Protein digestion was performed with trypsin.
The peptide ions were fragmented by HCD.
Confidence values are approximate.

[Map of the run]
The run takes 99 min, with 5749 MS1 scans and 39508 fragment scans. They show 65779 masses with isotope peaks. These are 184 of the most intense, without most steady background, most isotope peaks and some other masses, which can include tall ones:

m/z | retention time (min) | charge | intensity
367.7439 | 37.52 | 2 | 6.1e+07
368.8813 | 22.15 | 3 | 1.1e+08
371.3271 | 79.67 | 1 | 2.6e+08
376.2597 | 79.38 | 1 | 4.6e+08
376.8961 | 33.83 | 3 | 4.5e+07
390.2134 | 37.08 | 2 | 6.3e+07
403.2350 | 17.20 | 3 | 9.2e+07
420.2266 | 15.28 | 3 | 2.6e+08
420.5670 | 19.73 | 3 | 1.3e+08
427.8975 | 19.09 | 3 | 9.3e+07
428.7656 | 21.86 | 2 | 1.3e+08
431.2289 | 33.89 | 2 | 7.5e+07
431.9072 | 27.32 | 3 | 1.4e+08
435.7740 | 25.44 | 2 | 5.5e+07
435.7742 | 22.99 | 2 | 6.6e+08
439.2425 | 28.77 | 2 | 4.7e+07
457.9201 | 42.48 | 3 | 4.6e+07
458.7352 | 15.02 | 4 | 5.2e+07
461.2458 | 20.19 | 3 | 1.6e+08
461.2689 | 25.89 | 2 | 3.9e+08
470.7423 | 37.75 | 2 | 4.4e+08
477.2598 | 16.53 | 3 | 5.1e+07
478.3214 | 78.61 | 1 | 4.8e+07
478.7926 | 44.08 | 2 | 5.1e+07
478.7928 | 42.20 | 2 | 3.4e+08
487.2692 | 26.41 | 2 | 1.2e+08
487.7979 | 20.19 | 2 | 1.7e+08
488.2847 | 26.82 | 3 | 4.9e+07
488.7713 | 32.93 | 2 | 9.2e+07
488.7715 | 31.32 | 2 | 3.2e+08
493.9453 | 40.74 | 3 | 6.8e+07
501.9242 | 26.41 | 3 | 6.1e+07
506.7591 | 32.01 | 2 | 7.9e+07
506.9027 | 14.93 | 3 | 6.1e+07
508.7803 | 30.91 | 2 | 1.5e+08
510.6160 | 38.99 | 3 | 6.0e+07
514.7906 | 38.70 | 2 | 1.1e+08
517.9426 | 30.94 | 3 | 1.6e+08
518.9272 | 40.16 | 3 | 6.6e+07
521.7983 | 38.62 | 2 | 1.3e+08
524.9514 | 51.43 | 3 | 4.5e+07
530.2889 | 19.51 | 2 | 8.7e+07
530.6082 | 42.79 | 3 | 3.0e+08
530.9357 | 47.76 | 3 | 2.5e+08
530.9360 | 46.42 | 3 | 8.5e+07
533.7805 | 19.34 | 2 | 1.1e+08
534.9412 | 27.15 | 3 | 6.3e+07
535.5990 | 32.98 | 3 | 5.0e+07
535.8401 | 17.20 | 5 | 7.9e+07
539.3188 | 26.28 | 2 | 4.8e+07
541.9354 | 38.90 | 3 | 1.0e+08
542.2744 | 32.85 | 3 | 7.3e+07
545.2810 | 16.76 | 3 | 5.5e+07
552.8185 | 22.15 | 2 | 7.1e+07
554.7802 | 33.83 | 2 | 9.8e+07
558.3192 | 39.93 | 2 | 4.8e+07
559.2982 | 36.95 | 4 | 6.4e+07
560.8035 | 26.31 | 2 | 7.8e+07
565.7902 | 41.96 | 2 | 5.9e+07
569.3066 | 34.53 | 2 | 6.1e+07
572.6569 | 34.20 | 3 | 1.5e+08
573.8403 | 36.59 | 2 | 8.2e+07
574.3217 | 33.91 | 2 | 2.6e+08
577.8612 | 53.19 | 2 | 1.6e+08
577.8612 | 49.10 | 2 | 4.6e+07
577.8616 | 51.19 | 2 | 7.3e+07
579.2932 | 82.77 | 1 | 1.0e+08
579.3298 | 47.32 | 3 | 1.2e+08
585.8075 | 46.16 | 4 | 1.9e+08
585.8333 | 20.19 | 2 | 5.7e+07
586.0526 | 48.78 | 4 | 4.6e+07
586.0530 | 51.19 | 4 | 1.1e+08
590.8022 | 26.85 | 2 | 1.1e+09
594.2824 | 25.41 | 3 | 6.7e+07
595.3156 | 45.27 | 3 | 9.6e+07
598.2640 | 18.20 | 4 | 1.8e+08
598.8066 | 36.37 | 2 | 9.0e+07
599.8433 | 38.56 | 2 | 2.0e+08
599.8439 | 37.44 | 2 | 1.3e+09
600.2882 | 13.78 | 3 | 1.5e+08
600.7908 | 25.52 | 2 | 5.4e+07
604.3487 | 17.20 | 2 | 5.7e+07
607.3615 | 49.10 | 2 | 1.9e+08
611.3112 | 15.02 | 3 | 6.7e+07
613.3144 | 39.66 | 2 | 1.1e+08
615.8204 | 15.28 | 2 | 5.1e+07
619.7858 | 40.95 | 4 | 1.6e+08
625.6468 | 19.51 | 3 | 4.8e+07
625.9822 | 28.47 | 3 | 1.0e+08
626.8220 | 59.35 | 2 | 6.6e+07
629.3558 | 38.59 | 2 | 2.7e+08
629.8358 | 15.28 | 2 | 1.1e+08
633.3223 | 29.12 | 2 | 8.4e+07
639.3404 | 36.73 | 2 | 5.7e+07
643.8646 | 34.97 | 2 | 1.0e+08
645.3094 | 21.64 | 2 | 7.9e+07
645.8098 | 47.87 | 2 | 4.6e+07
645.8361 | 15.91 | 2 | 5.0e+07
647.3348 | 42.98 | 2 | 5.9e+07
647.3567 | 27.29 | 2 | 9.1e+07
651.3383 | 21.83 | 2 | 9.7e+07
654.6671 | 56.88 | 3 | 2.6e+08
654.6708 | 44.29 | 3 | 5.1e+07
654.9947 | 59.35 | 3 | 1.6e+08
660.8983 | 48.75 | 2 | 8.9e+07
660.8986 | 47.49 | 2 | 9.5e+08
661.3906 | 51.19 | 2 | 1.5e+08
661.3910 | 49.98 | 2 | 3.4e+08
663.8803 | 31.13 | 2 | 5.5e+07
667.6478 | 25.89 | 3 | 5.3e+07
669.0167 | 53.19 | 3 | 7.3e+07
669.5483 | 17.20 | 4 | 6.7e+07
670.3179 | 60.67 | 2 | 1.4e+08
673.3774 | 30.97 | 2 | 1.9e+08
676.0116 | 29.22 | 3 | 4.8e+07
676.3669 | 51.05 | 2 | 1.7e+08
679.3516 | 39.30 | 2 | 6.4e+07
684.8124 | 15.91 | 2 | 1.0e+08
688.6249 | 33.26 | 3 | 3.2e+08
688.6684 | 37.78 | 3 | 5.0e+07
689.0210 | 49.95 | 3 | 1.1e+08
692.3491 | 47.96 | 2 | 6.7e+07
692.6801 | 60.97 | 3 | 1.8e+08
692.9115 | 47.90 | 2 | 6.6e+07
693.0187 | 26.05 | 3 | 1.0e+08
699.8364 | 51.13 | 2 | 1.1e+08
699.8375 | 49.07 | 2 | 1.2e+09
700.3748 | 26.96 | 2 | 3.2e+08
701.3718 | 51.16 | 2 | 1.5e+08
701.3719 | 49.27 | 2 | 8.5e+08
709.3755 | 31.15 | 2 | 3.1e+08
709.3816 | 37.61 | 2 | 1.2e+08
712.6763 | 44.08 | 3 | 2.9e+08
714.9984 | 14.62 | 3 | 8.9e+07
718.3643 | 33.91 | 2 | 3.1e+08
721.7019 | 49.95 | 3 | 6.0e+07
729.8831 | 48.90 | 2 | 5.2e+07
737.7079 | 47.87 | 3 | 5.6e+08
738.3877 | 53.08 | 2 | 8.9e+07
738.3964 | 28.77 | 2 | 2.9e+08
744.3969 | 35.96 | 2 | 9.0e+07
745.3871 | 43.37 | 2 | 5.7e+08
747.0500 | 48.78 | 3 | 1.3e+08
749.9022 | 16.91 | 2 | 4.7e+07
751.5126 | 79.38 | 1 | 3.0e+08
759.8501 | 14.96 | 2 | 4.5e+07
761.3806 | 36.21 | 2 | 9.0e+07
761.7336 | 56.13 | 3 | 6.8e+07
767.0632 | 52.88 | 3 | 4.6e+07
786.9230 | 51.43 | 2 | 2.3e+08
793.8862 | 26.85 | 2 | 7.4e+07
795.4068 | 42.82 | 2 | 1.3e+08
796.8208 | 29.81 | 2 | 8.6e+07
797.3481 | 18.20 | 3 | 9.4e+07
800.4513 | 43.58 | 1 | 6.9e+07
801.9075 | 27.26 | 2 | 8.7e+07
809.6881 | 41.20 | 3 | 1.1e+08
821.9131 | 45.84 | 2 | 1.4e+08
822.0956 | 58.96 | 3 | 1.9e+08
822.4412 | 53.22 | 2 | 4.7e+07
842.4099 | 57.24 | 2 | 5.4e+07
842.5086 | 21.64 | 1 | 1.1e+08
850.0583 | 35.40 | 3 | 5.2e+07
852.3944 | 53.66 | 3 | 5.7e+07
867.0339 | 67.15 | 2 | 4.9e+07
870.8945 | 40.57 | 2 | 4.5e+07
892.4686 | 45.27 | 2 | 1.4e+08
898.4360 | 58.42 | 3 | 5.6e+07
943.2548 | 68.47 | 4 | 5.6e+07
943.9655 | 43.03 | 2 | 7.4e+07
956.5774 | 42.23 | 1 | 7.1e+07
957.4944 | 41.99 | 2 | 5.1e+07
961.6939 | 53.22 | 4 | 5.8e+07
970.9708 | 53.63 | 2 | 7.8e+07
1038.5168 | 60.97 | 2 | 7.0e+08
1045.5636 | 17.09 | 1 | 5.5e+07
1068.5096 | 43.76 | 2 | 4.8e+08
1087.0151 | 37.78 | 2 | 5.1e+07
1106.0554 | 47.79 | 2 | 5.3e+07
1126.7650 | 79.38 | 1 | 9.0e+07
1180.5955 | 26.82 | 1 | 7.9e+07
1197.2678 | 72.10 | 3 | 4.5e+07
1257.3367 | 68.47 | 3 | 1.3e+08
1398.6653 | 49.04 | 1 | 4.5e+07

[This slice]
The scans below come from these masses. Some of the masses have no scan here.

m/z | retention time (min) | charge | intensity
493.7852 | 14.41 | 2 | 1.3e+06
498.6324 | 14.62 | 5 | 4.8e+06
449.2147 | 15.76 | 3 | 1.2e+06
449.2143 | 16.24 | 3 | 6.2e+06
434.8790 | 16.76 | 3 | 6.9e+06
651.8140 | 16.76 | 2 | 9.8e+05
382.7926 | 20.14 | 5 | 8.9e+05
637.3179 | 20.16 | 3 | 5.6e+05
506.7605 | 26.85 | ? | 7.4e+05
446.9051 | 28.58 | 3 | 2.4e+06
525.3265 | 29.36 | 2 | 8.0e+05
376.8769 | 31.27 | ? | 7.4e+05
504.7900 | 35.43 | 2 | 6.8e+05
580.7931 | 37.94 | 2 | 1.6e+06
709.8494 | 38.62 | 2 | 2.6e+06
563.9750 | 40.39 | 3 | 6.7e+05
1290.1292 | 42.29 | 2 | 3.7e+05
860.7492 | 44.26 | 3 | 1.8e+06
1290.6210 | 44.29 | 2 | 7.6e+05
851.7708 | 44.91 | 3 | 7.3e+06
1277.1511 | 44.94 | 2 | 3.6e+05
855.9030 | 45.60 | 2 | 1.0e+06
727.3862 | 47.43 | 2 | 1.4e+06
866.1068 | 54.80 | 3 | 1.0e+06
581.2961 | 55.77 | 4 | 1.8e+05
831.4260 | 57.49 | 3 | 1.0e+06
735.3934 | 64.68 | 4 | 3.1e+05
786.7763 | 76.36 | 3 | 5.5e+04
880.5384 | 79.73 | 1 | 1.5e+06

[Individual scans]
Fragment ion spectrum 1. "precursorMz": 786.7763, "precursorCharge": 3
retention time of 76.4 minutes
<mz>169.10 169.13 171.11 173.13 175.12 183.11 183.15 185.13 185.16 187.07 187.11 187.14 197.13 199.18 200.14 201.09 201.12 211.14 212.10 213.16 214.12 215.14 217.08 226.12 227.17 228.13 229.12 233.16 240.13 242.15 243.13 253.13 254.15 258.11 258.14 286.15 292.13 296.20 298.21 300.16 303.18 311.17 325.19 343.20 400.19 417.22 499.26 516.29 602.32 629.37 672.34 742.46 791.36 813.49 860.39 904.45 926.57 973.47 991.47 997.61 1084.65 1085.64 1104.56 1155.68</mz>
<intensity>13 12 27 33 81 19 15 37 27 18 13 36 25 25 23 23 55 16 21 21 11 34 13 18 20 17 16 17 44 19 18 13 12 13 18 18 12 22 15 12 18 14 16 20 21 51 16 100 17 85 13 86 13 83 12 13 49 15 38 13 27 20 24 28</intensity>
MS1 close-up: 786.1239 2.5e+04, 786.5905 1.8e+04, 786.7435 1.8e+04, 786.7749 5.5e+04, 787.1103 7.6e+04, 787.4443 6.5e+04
Best match: ISIGYAEAEGLVASALALLVNQR, 99%
Fragment annotation: {"175.12": "y1", "303.18": "y2", "417.22": "y3", "516.29": "y4", "629.37": "y5", "742.46": "y6", "813.49": "y7", "926.57": "y8", "997.61": "y9", "1084.65": "y10", "1155.68": "y11", "201.12": "b2", "991.47": "b10", "1104.56": "b11", "286.15": "y2-NH3", "400.19": "y3-NH3", "499.26": "y4-NH3", "183.11": "b2-H2O", "296.20": "b3-H2O", "973.47": "b10-H2O", "173.13": "a2", "171.11": "int. IG", "185.13": "int. AL", "185.16": "int. LV-CO", "187.07": "int. EG", "199.18": "int. LL-CO", "201.09": "int. AE", "213.16": "int. LV", "214.12": "int. VN", "227.17": "int. LL", "240.13": "int. SIG-H2O", "258.11": "int. AEG", "258.14": "int. SIG", "292.13": "int. GYA", "298.21": "int. LAL", "300.16": "int. EGL", "343.20": "int. ASAL"}

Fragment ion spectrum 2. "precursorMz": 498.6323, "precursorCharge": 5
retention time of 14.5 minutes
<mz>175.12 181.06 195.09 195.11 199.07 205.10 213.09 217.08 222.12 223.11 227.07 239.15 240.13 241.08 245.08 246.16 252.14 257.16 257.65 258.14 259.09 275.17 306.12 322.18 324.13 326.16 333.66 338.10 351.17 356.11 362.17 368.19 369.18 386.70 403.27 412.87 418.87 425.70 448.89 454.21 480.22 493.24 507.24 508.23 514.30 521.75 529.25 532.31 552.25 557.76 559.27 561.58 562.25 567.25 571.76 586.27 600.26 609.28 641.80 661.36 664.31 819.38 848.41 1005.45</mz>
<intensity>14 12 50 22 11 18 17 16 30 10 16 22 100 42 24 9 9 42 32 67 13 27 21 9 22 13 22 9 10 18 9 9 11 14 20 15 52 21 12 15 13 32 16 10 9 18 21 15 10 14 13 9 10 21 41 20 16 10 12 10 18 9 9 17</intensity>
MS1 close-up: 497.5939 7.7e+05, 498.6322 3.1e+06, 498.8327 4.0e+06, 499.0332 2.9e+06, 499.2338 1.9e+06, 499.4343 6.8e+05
Best match: HGEWRPSYEK[+57.0215]QEDEEEKQK, 60%; else HGEWRPSYE[+57.0215]KQEDEEEKQK, 5%
Localization is not certain.
Fragment annotation, taking the likeliest candidate: {"275.17": "y2", "403.27": "y3", "532.31": "y4", "661.36": "y5", "195.09": "b2", "324.13": "b3", "333.66": "b5++", "425.70": "b7++", "507.24": "b8++", "571.76": "b9++", "664.31": "b10++", "567.25": "b13+++", "257.16": "y2-H2O", "258.14": "y2-NH3", "514.30": "y4-H2O", "257.65": "y4-H2O++", "322.18": "y5-H2O++", "386.70": "y6-H2O++", "306.12": "b3-H2O"}

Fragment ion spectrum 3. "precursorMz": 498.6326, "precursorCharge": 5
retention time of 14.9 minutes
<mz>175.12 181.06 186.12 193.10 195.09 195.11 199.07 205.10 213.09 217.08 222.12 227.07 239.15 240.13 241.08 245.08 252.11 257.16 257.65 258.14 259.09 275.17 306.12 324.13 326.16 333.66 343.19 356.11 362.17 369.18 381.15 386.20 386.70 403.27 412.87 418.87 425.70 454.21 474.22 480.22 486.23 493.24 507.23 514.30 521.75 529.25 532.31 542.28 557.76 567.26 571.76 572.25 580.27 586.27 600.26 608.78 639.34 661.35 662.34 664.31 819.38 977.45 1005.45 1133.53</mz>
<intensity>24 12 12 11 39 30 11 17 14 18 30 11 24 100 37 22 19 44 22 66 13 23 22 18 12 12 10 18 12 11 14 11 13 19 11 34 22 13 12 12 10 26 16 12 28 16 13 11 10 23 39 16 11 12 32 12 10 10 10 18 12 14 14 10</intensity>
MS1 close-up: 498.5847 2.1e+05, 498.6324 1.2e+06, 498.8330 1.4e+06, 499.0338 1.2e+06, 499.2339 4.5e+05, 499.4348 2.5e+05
Best match: HGEWRPSYEK[+57.0215]QEDEEEKQK, 50%; else HGEWRPSYE[+57.0215]KQEDEEEKQK, 10%; else [+57.0215]-HGEWRPSYEKQEDEEEKQK, 5%
Localization is not certain.
Fragment annotation, taking the likeliest candidate: {"275.17": "y2", "403.27": "y3", "532.31": "y4", "661.35": "y5", "195.09": "b2", "324.13": "b3", "333.66": "b5++", "425.70": "b7++", "507.23": "b8++", "571.76": "b9++", "664.31": "b10++", "567.26": "b13+++", "257.16": "y2-H2O", "258.14": "y2-NH3", "514.30": "y4-H2O", "257.65": "y4-H2O++", "386.70": "y6-H2O++", "306.12": "b3-H2O", "386.20": "int. EKQ", "529.25": "int. GEWR"}

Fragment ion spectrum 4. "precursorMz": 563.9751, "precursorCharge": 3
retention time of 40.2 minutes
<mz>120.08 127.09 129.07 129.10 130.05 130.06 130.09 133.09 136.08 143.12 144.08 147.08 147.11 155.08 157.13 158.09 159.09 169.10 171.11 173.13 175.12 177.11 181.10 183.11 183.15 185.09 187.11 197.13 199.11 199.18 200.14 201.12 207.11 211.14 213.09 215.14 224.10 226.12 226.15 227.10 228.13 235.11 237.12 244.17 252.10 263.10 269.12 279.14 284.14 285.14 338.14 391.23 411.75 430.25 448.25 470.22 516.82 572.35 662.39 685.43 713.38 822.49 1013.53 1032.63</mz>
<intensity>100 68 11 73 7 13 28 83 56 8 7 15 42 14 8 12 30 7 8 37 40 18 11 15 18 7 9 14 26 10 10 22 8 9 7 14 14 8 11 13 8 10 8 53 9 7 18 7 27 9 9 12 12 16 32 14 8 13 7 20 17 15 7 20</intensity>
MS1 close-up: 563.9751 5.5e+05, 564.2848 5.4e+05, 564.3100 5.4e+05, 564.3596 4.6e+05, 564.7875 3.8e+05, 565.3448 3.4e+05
Best match: IPEGC[+57.0215]TPIHLNLVAR, 90%
Fragment annotation: {"175.12": "y1", "572.35": "y5", "685.43": "y6", "822.49": "y7", "411.75": "y7++", "1032.63": "y9", "516.82": "y9++", "211.14": "b2", "158.09": "y1-NH3", "183.15": "a2"}
Apparently also in the isolation window: ISTYTIGPFK [z=2] - y1 147.11, b2 201.12, y3 391.23, y4 448.25, y6 662.39, y9 1013.53

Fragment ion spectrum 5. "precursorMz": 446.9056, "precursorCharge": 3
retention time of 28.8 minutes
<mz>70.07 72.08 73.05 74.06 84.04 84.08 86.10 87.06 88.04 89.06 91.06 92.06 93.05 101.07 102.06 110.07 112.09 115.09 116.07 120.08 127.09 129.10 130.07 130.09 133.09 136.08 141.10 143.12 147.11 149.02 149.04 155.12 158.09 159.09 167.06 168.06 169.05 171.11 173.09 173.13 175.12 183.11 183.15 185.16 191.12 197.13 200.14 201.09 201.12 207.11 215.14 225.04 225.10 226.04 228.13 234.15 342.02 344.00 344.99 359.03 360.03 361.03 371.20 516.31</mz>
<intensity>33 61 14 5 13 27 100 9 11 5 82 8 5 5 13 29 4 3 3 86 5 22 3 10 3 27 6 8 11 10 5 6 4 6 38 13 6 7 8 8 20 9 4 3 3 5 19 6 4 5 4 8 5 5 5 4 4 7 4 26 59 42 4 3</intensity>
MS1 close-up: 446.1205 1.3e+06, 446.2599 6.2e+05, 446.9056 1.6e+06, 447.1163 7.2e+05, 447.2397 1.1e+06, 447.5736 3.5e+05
Best match: NLVAELNDVHSK, 80%
Fragment annotation: {"147.11": "y1", "74.06": "y1++", "234.15": "y2", "371.20": "y3", "228.13": "b2", "129.10": "y1-H2O", "130.09": "y1-NH3", "87.06": "a1", "200.14": "a2", "72.08": "immonium V", "84.04": "immonium E-H2O", "84.08": "immonium K-NH3", "86.10": "immonium L/I", "88.04": "immonium D", "102.06": "immonium E", "110.07": "immonium H"}

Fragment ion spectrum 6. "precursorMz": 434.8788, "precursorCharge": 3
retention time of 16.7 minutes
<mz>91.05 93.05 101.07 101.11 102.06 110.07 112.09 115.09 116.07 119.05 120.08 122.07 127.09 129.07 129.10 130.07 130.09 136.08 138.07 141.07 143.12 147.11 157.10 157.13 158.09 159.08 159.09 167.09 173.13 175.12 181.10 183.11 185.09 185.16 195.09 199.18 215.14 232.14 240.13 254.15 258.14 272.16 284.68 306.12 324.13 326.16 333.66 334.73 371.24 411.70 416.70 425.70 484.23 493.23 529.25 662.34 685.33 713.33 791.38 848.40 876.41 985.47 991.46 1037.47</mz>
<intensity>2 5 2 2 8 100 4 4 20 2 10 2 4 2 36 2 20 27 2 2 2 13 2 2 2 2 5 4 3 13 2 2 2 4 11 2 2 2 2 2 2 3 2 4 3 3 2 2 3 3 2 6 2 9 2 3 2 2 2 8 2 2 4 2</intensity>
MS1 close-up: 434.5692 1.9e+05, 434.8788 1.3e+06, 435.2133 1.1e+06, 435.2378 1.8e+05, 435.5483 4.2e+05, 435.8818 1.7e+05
Best match: HGEWRPSYE[+14.0157]K, 85%
Fragment annotation: {"147.11": "y1", "195.09": "b2", "324.13": "b3", "333.66": "b5++", "425.70": "b7++", "129.10": "y1-H2O", "130.09": "y1-NH3", "272.16": "y2-H2O", "306.12": "b3-H2O", "416.70": "b7-H2O++", "167.09": "a2", "157.10": "int. PS-CO", "185.09": "int. PS", "529.25": "int. GEWR", "101.11": "immonium K", "102.06": "immonium E", "110.07": "immonium H", "112.09": "immonium R-NH3", "136.08": "immonium Y", "159.09": "immonium W"}

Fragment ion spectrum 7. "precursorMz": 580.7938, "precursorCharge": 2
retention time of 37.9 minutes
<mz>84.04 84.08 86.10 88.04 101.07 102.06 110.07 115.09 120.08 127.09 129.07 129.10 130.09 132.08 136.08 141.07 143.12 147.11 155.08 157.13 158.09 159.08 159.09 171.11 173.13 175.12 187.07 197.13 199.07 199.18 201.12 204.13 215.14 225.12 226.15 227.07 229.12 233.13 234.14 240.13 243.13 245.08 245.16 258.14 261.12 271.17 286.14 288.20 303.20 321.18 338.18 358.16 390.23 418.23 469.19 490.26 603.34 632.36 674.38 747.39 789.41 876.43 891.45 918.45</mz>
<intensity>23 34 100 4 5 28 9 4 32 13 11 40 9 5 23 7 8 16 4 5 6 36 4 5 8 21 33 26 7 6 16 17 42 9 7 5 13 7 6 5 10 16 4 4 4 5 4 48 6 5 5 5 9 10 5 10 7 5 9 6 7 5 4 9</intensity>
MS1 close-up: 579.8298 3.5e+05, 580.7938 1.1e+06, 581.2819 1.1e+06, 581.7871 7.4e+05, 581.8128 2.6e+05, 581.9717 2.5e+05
Best match: EIEDAISDLR, 99%
Fragment annotation: {"175.12": "y1", "288.20": "y2", "490.26": "y4", "603.34": "y5", "674.38": "y6", "789.41": "y7", "918.45": "y8", "243.13": "b2", "158.09": "y1-NH3", "271.17": "y2-NH3", "225.12": "b2-H2O", "469.19": "b4-H2O", "102.06": "a1", "215.14": "a2", "358.16": "int. IED", "84.04": "immonium E-H2O", "86.10": "immonium L/I", "88.04": "immonium D"}
Apparently also in the isolation window: DAVEDLESVGK [z=2] - y1 147.11, b2 187.07, y2 204.13, b3 286.14, y3 303.20, y4 390.23, y6 632.36, y7 747.39, y8 876.43

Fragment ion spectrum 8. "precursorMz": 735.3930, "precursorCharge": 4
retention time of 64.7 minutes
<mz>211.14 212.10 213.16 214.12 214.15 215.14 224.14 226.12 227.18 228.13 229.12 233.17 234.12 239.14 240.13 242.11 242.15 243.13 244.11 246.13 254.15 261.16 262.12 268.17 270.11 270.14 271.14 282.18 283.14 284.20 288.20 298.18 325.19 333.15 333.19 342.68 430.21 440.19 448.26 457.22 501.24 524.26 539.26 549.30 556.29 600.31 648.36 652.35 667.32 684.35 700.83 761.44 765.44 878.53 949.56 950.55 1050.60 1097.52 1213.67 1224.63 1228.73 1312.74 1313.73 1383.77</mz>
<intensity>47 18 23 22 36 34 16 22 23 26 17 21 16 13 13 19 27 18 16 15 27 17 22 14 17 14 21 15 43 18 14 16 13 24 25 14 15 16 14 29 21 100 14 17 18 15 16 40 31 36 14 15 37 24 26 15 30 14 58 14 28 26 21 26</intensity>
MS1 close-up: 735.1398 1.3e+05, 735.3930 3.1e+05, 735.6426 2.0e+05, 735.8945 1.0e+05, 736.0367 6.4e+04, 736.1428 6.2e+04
Best match: WGVNVQPLSGSPANFAVYTAILKPHDR as its M+1 isotope, 98%
Fragment annotation: {"524.26": "y4", "652.35": "y5", "765.44": "y6", "878.53": "y7", "949.56": "y8", "1050.60": "y9", "1213.67": "y10", "1312.74": "y11", "1383.77": "y12", "244.11": "b2", "457.22": "b4", "556.29": "b5", "684.35": "b6", "648.36": "y11-NH3++", "440.19": "b4-NH3", "539.26": "b5-NH3", "667.32": "b6-NH3", "242.11": "int. GSP", "271.14": "int. GVN", "283.14": "int. PAN", "298.18": "int. PLS", "325.19": "int. VQP", "333.15": "int. ANF", "430.21": "int. PANF", "501.24": "int. PANFA", "600.31": "int. PANFAV"}

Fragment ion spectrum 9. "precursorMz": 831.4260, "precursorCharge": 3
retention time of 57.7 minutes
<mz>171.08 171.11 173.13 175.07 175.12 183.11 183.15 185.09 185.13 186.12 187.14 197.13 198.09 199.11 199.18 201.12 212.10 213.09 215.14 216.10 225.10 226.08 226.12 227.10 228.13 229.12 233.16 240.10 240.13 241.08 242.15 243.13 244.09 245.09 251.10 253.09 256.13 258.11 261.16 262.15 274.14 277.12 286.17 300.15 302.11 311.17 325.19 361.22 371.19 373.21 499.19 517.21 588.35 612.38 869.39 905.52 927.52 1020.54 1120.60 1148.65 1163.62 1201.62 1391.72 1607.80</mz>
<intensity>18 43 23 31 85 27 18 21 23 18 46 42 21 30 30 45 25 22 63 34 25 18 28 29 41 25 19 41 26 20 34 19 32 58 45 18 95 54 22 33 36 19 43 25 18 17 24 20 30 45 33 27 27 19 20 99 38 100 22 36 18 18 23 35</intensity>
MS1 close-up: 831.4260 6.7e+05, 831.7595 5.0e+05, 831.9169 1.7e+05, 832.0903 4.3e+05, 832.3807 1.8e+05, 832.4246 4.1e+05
Best match: SSVAGLEQISENEKN[+0.9840]GFINLVSR, 99%
Fragment annotation: {"175.12": "y1", "262.15": "y2", "361.22": "y3", "588.35": "y5", "905.52": "y8", "1020.54": "y9", "1148.65": "y10", "1391.72": "y12", "1607.80": "y14", "175.07": "b2", "274.14": "b3", "256.13": "b3-H2O", "228.13": "int. VAG", "242.15": "int. AGL", "300.15": "int. GLE", "371.19": "int. LEQ"}

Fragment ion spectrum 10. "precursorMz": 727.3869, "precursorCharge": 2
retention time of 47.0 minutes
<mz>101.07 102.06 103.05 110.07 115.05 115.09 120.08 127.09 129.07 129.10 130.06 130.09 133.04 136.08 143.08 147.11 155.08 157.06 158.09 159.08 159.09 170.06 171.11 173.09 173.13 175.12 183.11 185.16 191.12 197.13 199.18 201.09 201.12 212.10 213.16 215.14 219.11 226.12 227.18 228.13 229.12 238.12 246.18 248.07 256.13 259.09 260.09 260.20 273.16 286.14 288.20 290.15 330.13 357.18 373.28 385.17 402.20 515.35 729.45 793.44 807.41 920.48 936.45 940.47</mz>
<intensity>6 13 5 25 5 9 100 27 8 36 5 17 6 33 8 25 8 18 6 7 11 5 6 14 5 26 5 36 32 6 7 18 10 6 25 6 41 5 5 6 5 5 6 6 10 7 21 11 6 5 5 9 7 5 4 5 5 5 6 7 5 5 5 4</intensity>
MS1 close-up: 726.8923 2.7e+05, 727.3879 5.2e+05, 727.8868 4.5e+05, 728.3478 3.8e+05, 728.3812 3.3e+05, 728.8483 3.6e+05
Best match: VLLSC[+57.0215]SYDGLVVK as its M+1 isotope, 65%; else FAAEEISSM[+15.9949]VLIK, 15%
Another sequence also explains some of the peaks.
Fragment annotation, taking the likeliest candidate: {"147.11": "y1", "246.18": "y2", "515.35": "y5", "793.44": "y7", "213.16": "b2", "129.10": "y1-H2O", "130.09": "y1-NH3", "185.16": "a2", "133.04": "immonium C(cam)", "136.08": "immonium Y"}

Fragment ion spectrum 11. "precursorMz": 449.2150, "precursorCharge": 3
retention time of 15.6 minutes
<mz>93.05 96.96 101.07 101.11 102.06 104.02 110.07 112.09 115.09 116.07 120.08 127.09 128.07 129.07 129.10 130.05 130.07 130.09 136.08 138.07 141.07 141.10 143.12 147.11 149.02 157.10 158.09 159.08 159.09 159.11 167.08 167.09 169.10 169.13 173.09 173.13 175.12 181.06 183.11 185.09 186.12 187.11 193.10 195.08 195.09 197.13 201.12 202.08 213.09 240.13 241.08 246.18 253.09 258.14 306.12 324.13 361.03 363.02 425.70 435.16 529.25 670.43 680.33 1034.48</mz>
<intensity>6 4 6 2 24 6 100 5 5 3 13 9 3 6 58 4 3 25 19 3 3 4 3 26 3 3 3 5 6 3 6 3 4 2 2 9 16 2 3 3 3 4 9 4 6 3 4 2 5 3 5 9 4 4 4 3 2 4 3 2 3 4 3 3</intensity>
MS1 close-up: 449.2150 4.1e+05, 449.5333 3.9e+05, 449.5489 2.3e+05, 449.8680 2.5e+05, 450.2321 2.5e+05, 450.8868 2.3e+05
Relative to scan 6, the neutral mass is about 43.01 Da heavier. The peaks in common include that scan's b2, b3, b7++ and y1.
Best match: HGEWRPSYE[+57.0215]K, 55%
Fragment annotation: {"147.11": "y1", "167.09": "y2++", "680.33": "y5", "195.09": "b2", "324.13": "b3", "425.70": "b7++", "129.10": "y1-H2O", "130.09": "y1-NH3", "306.12": "b3-H2O", "529.25": "int. GEWR", "101.11": "immonium K", "102.06": "immonium E", "110.07": "immonium H", "112.09": "immonium R-NH3", "136.08": "immonium Y", "159.09": "immonium W"}

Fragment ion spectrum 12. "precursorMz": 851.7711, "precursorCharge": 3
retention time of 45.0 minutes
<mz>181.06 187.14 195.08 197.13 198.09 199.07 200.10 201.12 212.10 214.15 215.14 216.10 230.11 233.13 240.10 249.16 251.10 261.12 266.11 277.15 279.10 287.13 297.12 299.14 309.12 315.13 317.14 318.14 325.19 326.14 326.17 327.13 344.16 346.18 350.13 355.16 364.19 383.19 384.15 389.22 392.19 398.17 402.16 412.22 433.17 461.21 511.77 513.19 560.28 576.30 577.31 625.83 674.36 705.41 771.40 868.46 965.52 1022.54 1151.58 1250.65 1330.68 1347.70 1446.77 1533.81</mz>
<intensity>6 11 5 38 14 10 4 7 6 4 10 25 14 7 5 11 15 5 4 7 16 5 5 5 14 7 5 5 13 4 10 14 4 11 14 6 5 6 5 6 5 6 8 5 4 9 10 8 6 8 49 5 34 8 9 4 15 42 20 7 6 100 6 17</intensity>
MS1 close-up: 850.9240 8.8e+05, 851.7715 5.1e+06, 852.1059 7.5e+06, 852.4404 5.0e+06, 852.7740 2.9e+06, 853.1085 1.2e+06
Best match: LTQSQADYISVPVEGPYKPAAYR, 99%
Fragment annotation: {"577.31": "y5", "705.41": "y6", "868.46": "y7", "965.52": "y8", "1022.54": "y9", "511.77": "y9++", "1151.58": "y10", "576.30": "y10++", "1250.65": "y11", "625.83": "y11++", "1347.70": "y12", "674.36": "y12++", "1446.77": "y13", "1533.81": "y14", "215.14": "b2", "560.28": "y5-NH3", "1330.68": "y12-NH3", "197.13": "b2-H2O", "325.19": "b3-H2O", "326.17": "b3-NH3", "412.22": "b4-H2O", "187.14": "a2", "198.09": "int. QS-H2O", "200.10": "int. QA", "201.12": "int. IS", "212.10": "int. TQ-H2O", "216.10": "int. QS", "230.11": "int. TQ", "233.13": "int. PY-CO", "249.16": "int. YI-CO", "251.10": "int. DY-CO", "261.12": "int. PY", "277.15": "int. YI", "279.10": "int. DY", "287.13": "int. SQA", "299.14": "int. TQS-H2O", "315.13": "int. QAD", "317.14": "int. TQS", "318.14": "int. GPY", "326.14": "int. QSQ-H2O", "344.16": "int. QSQ", "346.18": "int. YIS-H2O", "350.13": "int. ADY", "364.19": "int. YIS", "383.19": "int. PVEG", "389.22": "int. PYK", "402.16": "int. SQAD"}

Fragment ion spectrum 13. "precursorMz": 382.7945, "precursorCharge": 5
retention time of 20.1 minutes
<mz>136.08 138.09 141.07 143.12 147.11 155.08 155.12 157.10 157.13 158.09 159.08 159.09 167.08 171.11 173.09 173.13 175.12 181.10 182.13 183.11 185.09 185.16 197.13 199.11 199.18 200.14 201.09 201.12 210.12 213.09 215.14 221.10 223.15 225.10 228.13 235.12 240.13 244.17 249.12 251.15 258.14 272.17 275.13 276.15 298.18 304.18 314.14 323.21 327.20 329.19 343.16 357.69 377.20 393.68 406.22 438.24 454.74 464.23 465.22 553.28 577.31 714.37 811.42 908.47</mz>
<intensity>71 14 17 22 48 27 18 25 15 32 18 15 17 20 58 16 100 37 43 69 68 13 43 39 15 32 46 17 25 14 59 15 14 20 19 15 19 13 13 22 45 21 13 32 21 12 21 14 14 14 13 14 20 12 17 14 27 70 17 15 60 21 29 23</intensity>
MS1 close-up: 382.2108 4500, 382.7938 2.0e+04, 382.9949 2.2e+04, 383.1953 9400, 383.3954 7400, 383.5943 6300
Best match: AELPTEHHSPPHLSAMR, 99%
Fragment annotation: {"175.12": "y1", "377.20": "y3", "464.23": "y4", "577.31": "y5", "714.37": "y6", "357.69": "y6++", "811.42": "y7", "406.22": "y7++", "908.47": "y8", "454.74": "y8++", "201.09": "b2", "158.09": "y1-NH3", "173.09": "a2"}

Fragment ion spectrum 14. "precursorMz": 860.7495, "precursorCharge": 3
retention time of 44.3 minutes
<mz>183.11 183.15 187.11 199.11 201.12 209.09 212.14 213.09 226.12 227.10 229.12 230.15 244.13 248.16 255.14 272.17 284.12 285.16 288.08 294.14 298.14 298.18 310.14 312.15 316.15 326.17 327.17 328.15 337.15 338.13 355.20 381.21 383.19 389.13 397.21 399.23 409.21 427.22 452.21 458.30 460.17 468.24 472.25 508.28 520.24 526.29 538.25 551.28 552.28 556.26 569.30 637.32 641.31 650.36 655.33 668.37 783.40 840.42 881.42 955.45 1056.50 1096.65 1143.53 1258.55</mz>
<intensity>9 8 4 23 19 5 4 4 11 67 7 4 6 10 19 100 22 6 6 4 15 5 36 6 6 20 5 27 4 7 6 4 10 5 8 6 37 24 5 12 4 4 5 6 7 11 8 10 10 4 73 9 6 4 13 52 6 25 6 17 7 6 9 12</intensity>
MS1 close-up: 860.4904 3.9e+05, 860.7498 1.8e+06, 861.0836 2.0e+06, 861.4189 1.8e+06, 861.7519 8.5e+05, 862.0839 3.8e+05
Best match: AAPETVVEPEVTVDSTN[+0.9840]GDVPAEPR, 90%
Fragment annotation: {"272.17": "y2", "472.25": "y4", "285.16": "y5++", "783.40": "y7", "840.42": "y8", "955.45": "y9", "1056.50": "y10", "1143.53": "y11", "1258.55": "y12", "255.14": "y2-NH3", "552.28": "y5-NH3", "520.24": "y10-NH3++", "452.21": "b5-H2O", "551.28": "b6-H2O", "650.36": "b7-H2O", "212.14": "a3", "183.11": "int. TV-H2O", "199.11": "int. PE-CO", "201.12": "int. TV", "209.09": "int. PE-H2O", "227.10": "int. PE", "229.12": "int. VE", "288.08": "int. N[+0.9840]GD", "298.14": "int. APE", "310.14": "int. PET-H2O", "312.15": "int. DVP", "316.15": "int. TVD", "326.17": "int. VEP", "328.15": "int. PET", "383.19": "int. DVPA", "389.13": "int. TN[+0.9840]GD", "397.21": "int. VPAE", "427.22": "int. PETV", "526.29": "int. PETVV", "641.31": "int. PEVTVD", "655.33": "int. PETVVE"}

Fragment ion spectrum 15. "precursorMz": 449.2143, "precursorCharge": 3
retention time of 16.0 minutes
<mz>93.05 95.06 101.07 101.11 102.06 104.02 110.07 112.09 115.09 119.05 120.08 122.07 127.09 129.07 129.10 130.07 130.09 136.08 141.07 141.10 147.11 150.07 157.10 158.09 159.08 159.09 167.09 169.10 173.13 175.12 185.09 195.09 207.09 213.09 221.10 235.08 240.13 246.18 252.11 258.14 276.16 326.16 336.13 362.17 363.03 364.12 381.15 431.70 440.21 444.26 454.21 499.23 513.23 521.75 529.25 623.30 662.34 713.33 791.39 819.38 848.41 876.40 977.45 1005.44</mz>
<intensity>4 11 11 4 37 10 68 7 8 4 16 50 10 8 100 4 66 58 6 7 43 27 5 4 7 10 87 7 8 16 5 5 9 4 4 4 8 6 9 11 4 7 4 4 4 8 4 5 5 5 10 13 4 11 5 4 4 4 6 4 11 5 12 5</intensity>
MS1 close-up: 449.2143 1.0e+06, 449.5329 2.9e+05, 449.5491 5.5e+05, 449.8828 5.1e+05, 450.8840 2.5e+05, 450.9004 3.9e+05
Best match: H[+57.0215]GEWRPSYEK, 60%; else [+57.0215]-HGEWRPSYEK, 30%
Localization is not certain.
Fragment annotation, taking the likeliest candidate: {"147.11": "y1", "276.16": "y2", "623.30": "y5", "252.11": "b2", "381.15": "b3", "362.17": "b5++", "454.21": "b7++", "129.10": "y1-H2O", "130.09": "y1-NH3", "258.14": "y2-H2O", "130.07": "y2-NH3++", "167.09": "a1", "157.10": "int. PS-CO", "185.09": "int. PS", "529.25": "int. GEWR", "101.11": "immonium K", "102.06": "immonium E", "110.07": "immonium H", "112.09": "immonium R-NH3", "136.08": "immonium Y", "159.09": "immonium W"}

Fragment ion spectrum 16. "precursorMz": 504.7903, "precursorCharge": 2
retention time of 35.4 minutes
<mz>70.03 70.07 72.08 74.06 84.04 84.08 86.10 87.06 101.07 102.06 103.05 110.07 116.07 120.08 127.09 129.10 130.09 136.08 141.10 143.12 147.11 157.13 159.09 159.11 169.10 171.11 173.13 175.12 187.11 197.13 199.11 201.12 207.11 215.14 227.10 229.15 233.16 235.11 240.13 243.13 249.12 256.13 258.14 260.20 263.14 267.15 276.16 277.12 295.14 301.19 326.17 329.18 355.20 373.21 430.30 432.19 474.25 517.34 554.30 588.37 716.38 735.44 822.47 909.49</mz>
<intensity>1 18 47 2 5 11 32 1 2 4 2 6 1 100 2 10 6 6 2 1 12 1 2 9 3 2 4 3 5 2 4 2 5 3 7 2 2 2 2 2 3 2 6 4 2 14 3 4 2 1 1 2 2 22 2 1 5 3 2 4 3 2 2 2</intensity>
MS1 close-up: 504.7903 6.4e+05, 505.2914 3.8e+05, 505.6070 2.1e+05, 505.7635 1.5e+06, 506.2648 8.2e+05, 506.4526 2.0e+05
Best match: VSSFASGLLK, 99%
Fragment annotation: {"147.11": "y1", "260.20": "y2", "430.30": "y4", "517.34": "y5", "588.37": "y6", "735.44": "y7", "822.47": "y8", "187.11": "b2", "129.10": "y1-H2O", "130.09": "y1-NH3", "169.10": "b2-H2O", "256.13": "b3-H2O", "159.11": "a2", "143.12": "int. GL-CO", "171.11": "int. GL", "207.11": "int. SF-CO", "235.11": "int. SF", "240.13": "int. SGL-H2O", "258.14": "int. SGL", "329.18": "int. ASGL", "72.08": "immonium V", "84.08": "immonium K-NH3", "86.10": "immonium L/I", "120.08": "immonium F"}

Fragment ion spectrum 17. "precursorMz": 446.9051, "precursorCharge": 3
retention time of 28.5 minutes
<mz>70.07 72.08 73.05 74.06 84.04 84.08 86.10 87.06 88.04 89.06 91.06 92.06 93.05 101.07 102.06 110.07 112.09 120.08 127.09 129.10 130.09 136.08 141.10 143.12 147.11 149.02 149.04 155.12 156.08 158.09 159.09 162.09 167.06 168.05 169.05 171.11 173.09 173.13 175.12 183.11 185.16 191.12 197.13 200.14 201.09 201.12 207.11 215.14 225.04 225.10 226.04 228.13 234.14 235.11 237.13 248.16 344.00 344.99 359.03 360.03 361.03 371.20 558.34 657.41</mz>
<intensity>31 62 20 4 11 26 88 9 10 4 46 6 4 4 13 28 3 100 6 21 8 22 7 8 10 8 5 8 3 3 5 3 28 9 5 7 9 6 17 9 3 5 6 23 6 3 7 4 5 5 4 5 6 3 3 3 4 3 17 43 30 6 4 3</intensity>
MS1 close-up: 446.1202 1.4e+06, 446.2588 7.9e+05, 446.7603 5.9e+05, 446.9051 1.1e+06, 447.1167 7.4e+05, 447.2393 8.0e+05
Best match: NLVAELNDVHSK, 85%
Fragment annotation: {"147.11": "y1", "74.06": "y1++", "234.14": "y2", "371.20": "y3", "228.13": "b2", "129.10": "y1-H2O", "130.09": "y1-NH3", "87.06": "a1", "200.14": "a2", "72.08": "immonium V", "84.04": "immonium E-H2O", "84.08": "immonium K-NH3", "86.10": "immonium L/I", "88.04": "immonium D", "102.06": "immonium E", "110.07": "immonium H"}

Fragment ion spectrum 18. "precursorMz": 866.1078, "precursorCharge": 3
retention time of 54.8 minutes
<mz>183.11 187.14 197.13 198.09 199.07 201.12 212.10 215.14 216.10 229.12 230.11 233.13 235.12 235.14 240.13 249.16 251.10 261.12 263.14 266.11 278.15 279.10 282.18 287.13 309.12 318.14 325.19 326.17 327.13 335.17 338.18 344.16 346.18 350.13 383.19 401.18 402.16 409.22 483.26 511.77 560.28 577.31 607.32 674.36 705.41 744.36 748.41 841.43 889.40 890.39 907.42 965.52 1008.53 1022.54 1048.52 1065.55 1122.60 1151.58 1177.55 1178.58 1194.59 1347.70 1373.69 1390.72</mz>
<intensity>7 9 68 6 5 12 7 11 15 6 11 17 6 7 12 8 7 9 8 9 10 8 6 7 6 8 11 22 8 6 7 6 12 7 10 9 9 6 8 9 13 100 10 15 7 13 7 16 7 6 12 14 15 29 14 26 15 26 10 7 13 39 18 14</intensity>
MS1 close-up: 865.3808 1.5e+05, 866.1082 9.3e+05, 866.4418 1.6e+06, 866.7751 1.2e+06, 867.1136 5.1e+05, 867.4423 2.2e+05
Best match: not identified

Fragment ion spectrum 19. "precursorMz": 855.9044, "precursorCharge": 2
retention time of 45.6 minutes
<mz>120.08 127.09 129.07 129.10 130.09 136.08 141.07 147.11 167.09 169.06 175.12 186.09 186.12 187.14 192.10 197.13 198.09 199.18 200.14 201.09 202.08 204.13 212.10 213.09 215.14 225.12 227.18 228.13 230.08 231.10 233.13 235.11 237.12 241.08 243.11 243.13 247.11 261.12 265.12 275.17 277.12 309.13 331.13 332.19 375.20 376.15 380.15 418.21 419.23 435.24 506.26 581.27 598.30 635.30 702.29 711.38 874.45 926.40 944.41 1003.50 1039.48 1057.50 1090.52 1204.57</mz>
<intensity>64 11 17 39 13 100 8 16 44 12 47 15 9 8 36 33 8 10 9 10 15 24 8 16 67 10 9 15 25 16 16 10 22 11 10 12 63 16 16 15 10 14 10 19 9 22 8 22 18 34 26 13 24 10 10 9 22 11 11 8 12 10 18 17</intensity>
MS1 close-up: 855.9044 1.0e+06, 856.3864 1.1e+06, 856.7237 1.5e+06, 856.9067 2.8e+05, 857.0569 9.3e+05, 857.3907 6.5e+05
Best match: YTELNSEYIYPYR, 99%
Fragment annotation: {"175.12": "y1", "435.24": "y3", "598.30": "y4", "711.38": "y5", "874.45": "y6", "1003.50": "y7", "1090.52": "y8", "1204.57": "y9", "265.12": "b2", "418.21": "y3-NH3", "581.27": "y4-NH3", "247.11": "b2-H2O", "376.15": "b3-H2O", "237.12": "a2", "331.13": "int. NSE", "380.15": "int. SEY", "136.08": "immonium Y"}

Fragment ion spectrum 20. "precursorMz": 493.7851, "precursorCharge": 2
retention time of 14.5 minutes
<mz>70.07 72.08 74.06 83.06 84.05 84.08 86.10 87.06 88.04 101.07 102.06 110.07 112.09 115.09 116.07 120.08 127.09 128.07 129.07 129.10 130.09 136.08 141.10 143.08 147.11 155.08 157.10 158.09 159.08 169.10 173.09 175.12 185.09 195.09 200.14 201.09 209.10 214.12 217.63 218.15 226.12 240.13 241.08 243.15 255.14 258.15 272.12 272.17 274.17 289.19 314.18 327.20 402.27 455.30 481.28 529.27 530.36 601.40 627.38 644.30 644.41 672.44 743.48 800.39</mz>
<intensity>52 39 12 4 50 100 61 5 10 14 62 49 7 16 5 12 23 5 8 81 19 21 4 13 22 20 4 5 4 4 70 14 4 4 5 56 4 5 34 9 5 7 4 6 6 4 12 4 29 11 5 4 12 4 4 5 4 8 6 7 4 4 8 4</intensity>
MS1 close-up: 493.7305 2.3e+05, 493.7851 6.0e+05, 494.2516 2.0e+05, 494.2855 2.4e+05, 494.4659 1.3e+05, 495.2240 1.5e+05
Best match: AEAAAK[+43.0058]LAAK, 90%
Fragment annotation: {"147.11": "y1", "218.15": "y2", "289.19": "y3", "402.27": "y4", "644.41": "y6", "201.09": "b2", "272.12": "b3", "129.10": "y1-H2O", "130.09": "y1-NH3", "200.14": "y2-H2O", "627.38": "y6-NH3", "173.09": "a2", "214.12": "int. AAA", "314.18": "int. AAK[+43.0058]", "84.05": "immonium E-H2O", "84.08": "immonium K-NH3", "86.10": "immonium L/I", "102.06": "immonium E"}

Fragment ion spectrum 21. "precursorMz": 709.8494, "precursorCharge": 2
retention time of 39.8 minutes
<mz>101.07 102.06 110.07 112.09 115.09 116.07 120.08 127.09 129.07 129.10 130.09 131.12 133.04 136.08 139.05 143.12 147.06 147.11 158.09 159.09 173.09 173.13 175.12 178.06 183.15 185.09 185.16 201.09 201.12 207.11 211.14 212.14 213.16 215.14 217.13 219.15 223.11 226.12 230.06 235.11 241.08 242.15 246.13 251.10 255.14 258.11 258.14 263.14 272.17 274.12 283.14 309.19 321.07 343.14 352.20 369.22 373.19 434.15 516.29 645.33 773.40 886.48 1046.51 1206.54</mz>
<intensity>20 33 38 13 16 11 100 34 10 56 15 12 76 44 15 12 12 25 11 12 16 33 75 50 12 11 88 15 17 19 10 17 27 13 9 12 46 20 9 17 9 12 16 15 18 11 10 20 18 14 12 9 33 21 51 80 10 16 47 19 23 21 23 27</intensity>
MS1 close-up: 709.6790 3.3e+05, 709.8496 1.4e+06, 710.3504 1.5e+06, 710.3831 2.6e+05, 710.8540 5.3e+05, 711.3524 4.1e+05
Best match: VIC[+57.0215]C[+57.0215]LQEFPPR, 99%
Fragment annotation: {"175.12": "y1", "272.17": "y2", "369.22": "y3", "516.29": "y4", "645.33": "y5", "773.40": "y6", "886.48": "y7", "1046.51": "y8", "1206.54": "y9", "213.16": "b2", "373.19": "b3", "158.09": "y1-NH3", "255.14": "y2-NH3", "352.20": "y3-NH3", "185.16": "a2", "434.15": "int. IC[+57.0215]C[+57.0215]", "101.07": "immonium Q", "102.06": "immonium E", "112.09": "immonium R-NH3", "120.08": "immonium F", "133.04": "immonium C(cam)"}

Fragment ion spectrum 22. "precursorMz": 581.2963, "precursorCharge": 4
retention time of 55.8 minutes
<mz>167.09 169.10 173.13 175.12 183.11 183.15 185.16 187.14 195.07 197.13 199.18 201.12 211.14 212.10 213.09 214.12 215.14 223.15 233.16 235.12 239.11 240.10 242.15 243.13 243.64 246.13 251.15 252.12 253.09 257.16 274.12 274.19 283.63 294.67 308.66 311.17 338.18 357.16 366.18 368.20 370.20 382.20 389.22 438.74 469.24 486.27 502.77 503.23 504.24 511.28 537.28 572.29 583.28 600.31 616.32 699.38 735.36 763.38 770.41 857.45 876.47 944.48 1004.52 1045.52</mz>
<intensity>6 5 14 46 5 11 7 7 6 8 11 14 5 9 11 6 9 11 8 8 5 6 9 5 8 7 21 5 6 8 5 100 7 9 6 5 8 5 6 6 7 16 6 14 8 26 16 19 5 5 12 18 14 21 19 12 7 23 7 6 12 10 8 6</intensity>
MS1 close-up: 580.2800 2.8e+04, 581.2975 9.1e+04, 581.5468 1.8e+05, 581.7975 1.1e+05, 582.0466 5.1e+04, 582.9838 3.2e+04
Best match: HLHDIFLQC[+57.0215]LTSSAVNPDVR, 99%
Fragment annotation: {"175.12": "y1", "274.19": "y2", "389.22": "y3", "486.27": "y4", "243.64": "y4++", "600.31": "y5", "699.38": "y6", "770.41": "y7", "857.45": "y8", "944.48": "y9", "1045.52": "y10", "251.15": "b2", "252.12": "b4++", "616.32": "b5", "308.66": "b5++", "763.38": "b6", "382.20": "b6++", "876.47": "b7", "438.74": "b7++", "1004.52": "b8", "502.77": "b8++", "257.16": "y2-NH3", "469.24": "y4-NH3", "235.12": "y4-NH3++", "583.28": "y5-NH3", "370.20": "b3-H2O", "223.15": "a2", "187.14": "int. LT-CO", "197.13": "int. LT-H2O", "212.10": "int. NP", "213.09": "int. PD", "214.12": "int. VN", "215.14": "int. LT", "242.15": "int. LQ", "246.13": "int. C[+57.0215]L-CO", "253.09": "int. HD", "274.12": "int. C[+57.0215]L", "311.17": "int. VNP", "366.18": "int. LHD", "503.23": "int. QC[+57.0215]LT"}

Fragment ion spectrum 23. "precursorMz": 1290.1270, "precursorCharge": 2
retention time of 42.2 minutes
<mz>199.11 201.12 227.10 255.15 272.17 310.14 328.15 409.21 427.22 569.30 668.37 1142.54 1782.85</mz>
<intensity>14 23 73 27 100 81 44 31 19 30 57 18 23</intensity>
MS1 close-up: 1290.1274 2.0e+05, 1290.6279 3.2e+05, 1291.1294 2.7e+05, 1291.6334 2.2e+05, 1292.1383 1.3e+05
Best match: AAPETVVEPEVTVDSTNGDVPAEPR, 60%
Fragment annotation: {"272.17": "y2", "569.30": "y5", "1142.54": "y11", "1782.85": "y17", "255.15": "y2-NH3", "199.11": "int. PE-CO", "201.12": "int. TV", "227.10": "int. PE", "310.14": "int. PET-H2O", "328.15": "int. PET", "427.22": "int. PETV"}

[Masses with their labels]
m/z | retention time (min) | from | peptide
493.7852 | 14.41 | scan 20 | AEAAAK[+43.0058]LAAK
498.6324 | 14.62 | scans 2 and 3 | HGEWRPSYEK[+57.0215]QEDEEEKQK (uncertain)
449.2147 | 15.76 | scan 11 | HGEWRPSYE[+57.0215]K (uncertain)
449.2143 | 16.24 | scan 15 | H[+57.0215]GEWRPSYEK (site uncertain)
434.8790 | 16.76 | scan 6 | HGEWRPSYE[+14.0157]K
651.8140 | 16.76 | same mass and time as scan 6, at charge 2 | HGEWRPSYE[+14.0157]K
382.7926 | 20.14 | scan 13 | AELPTEHHSPPHLSAMR
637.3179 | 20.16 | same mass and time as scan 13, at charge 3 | AELPTEHHSPPHLSAMR
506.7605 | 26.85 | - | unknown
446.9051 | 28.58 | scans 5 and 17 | NLVAELNDVHSK
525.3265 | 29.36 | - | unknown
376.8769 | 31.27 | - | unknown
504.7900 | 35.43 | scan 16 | VSSFASGLLK
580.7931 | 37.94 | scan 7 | EIEDAISDLR
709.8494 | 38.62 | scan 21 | VIC[+57.0215]C[+57.0215]LQEFPPR
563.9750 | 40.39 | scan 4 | IPEGC[+57.0215]TPIHLNLVAR
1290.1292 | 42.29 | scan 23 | AAPETVVEPEVTVDSTNGDVPAEPR (uncertain)
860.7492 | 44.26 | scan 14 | AAPETVVEPEVTVDSTN[+0.9840]GDVPAEPR
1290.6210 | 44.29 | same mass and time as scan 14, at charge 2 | AAPETVVEPEVTVDSTN[+0.9840]GDVPAEPR
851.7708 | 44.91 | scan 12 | LTQSQADYISVPVEGPYKPAAYR
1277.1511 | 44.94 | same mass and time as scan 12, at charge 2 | LTQSQADYISVPVEGPYKPAAYR
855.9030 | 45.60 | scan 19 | YTELNSEYIYPYR
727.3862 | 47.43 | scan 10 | VLLSC[+57.0215]SYDGLVVK as its M+1 isotope (uncertain)
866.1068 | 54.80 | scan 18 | unknown
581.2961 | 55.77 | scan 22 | HLHDIFLQC[+57.0215]LTSSAVNPDVR
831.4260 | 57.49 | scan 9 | SSVAGLEQISENEKN[+0.9840]GFINLVSR
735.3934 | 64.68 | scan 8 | WGVNVQPLSGSPANFAVYTAILKPHDR as its M+1 isotope
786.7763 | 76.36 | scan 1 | ISIGYAEAEGLVASALALLVNQR
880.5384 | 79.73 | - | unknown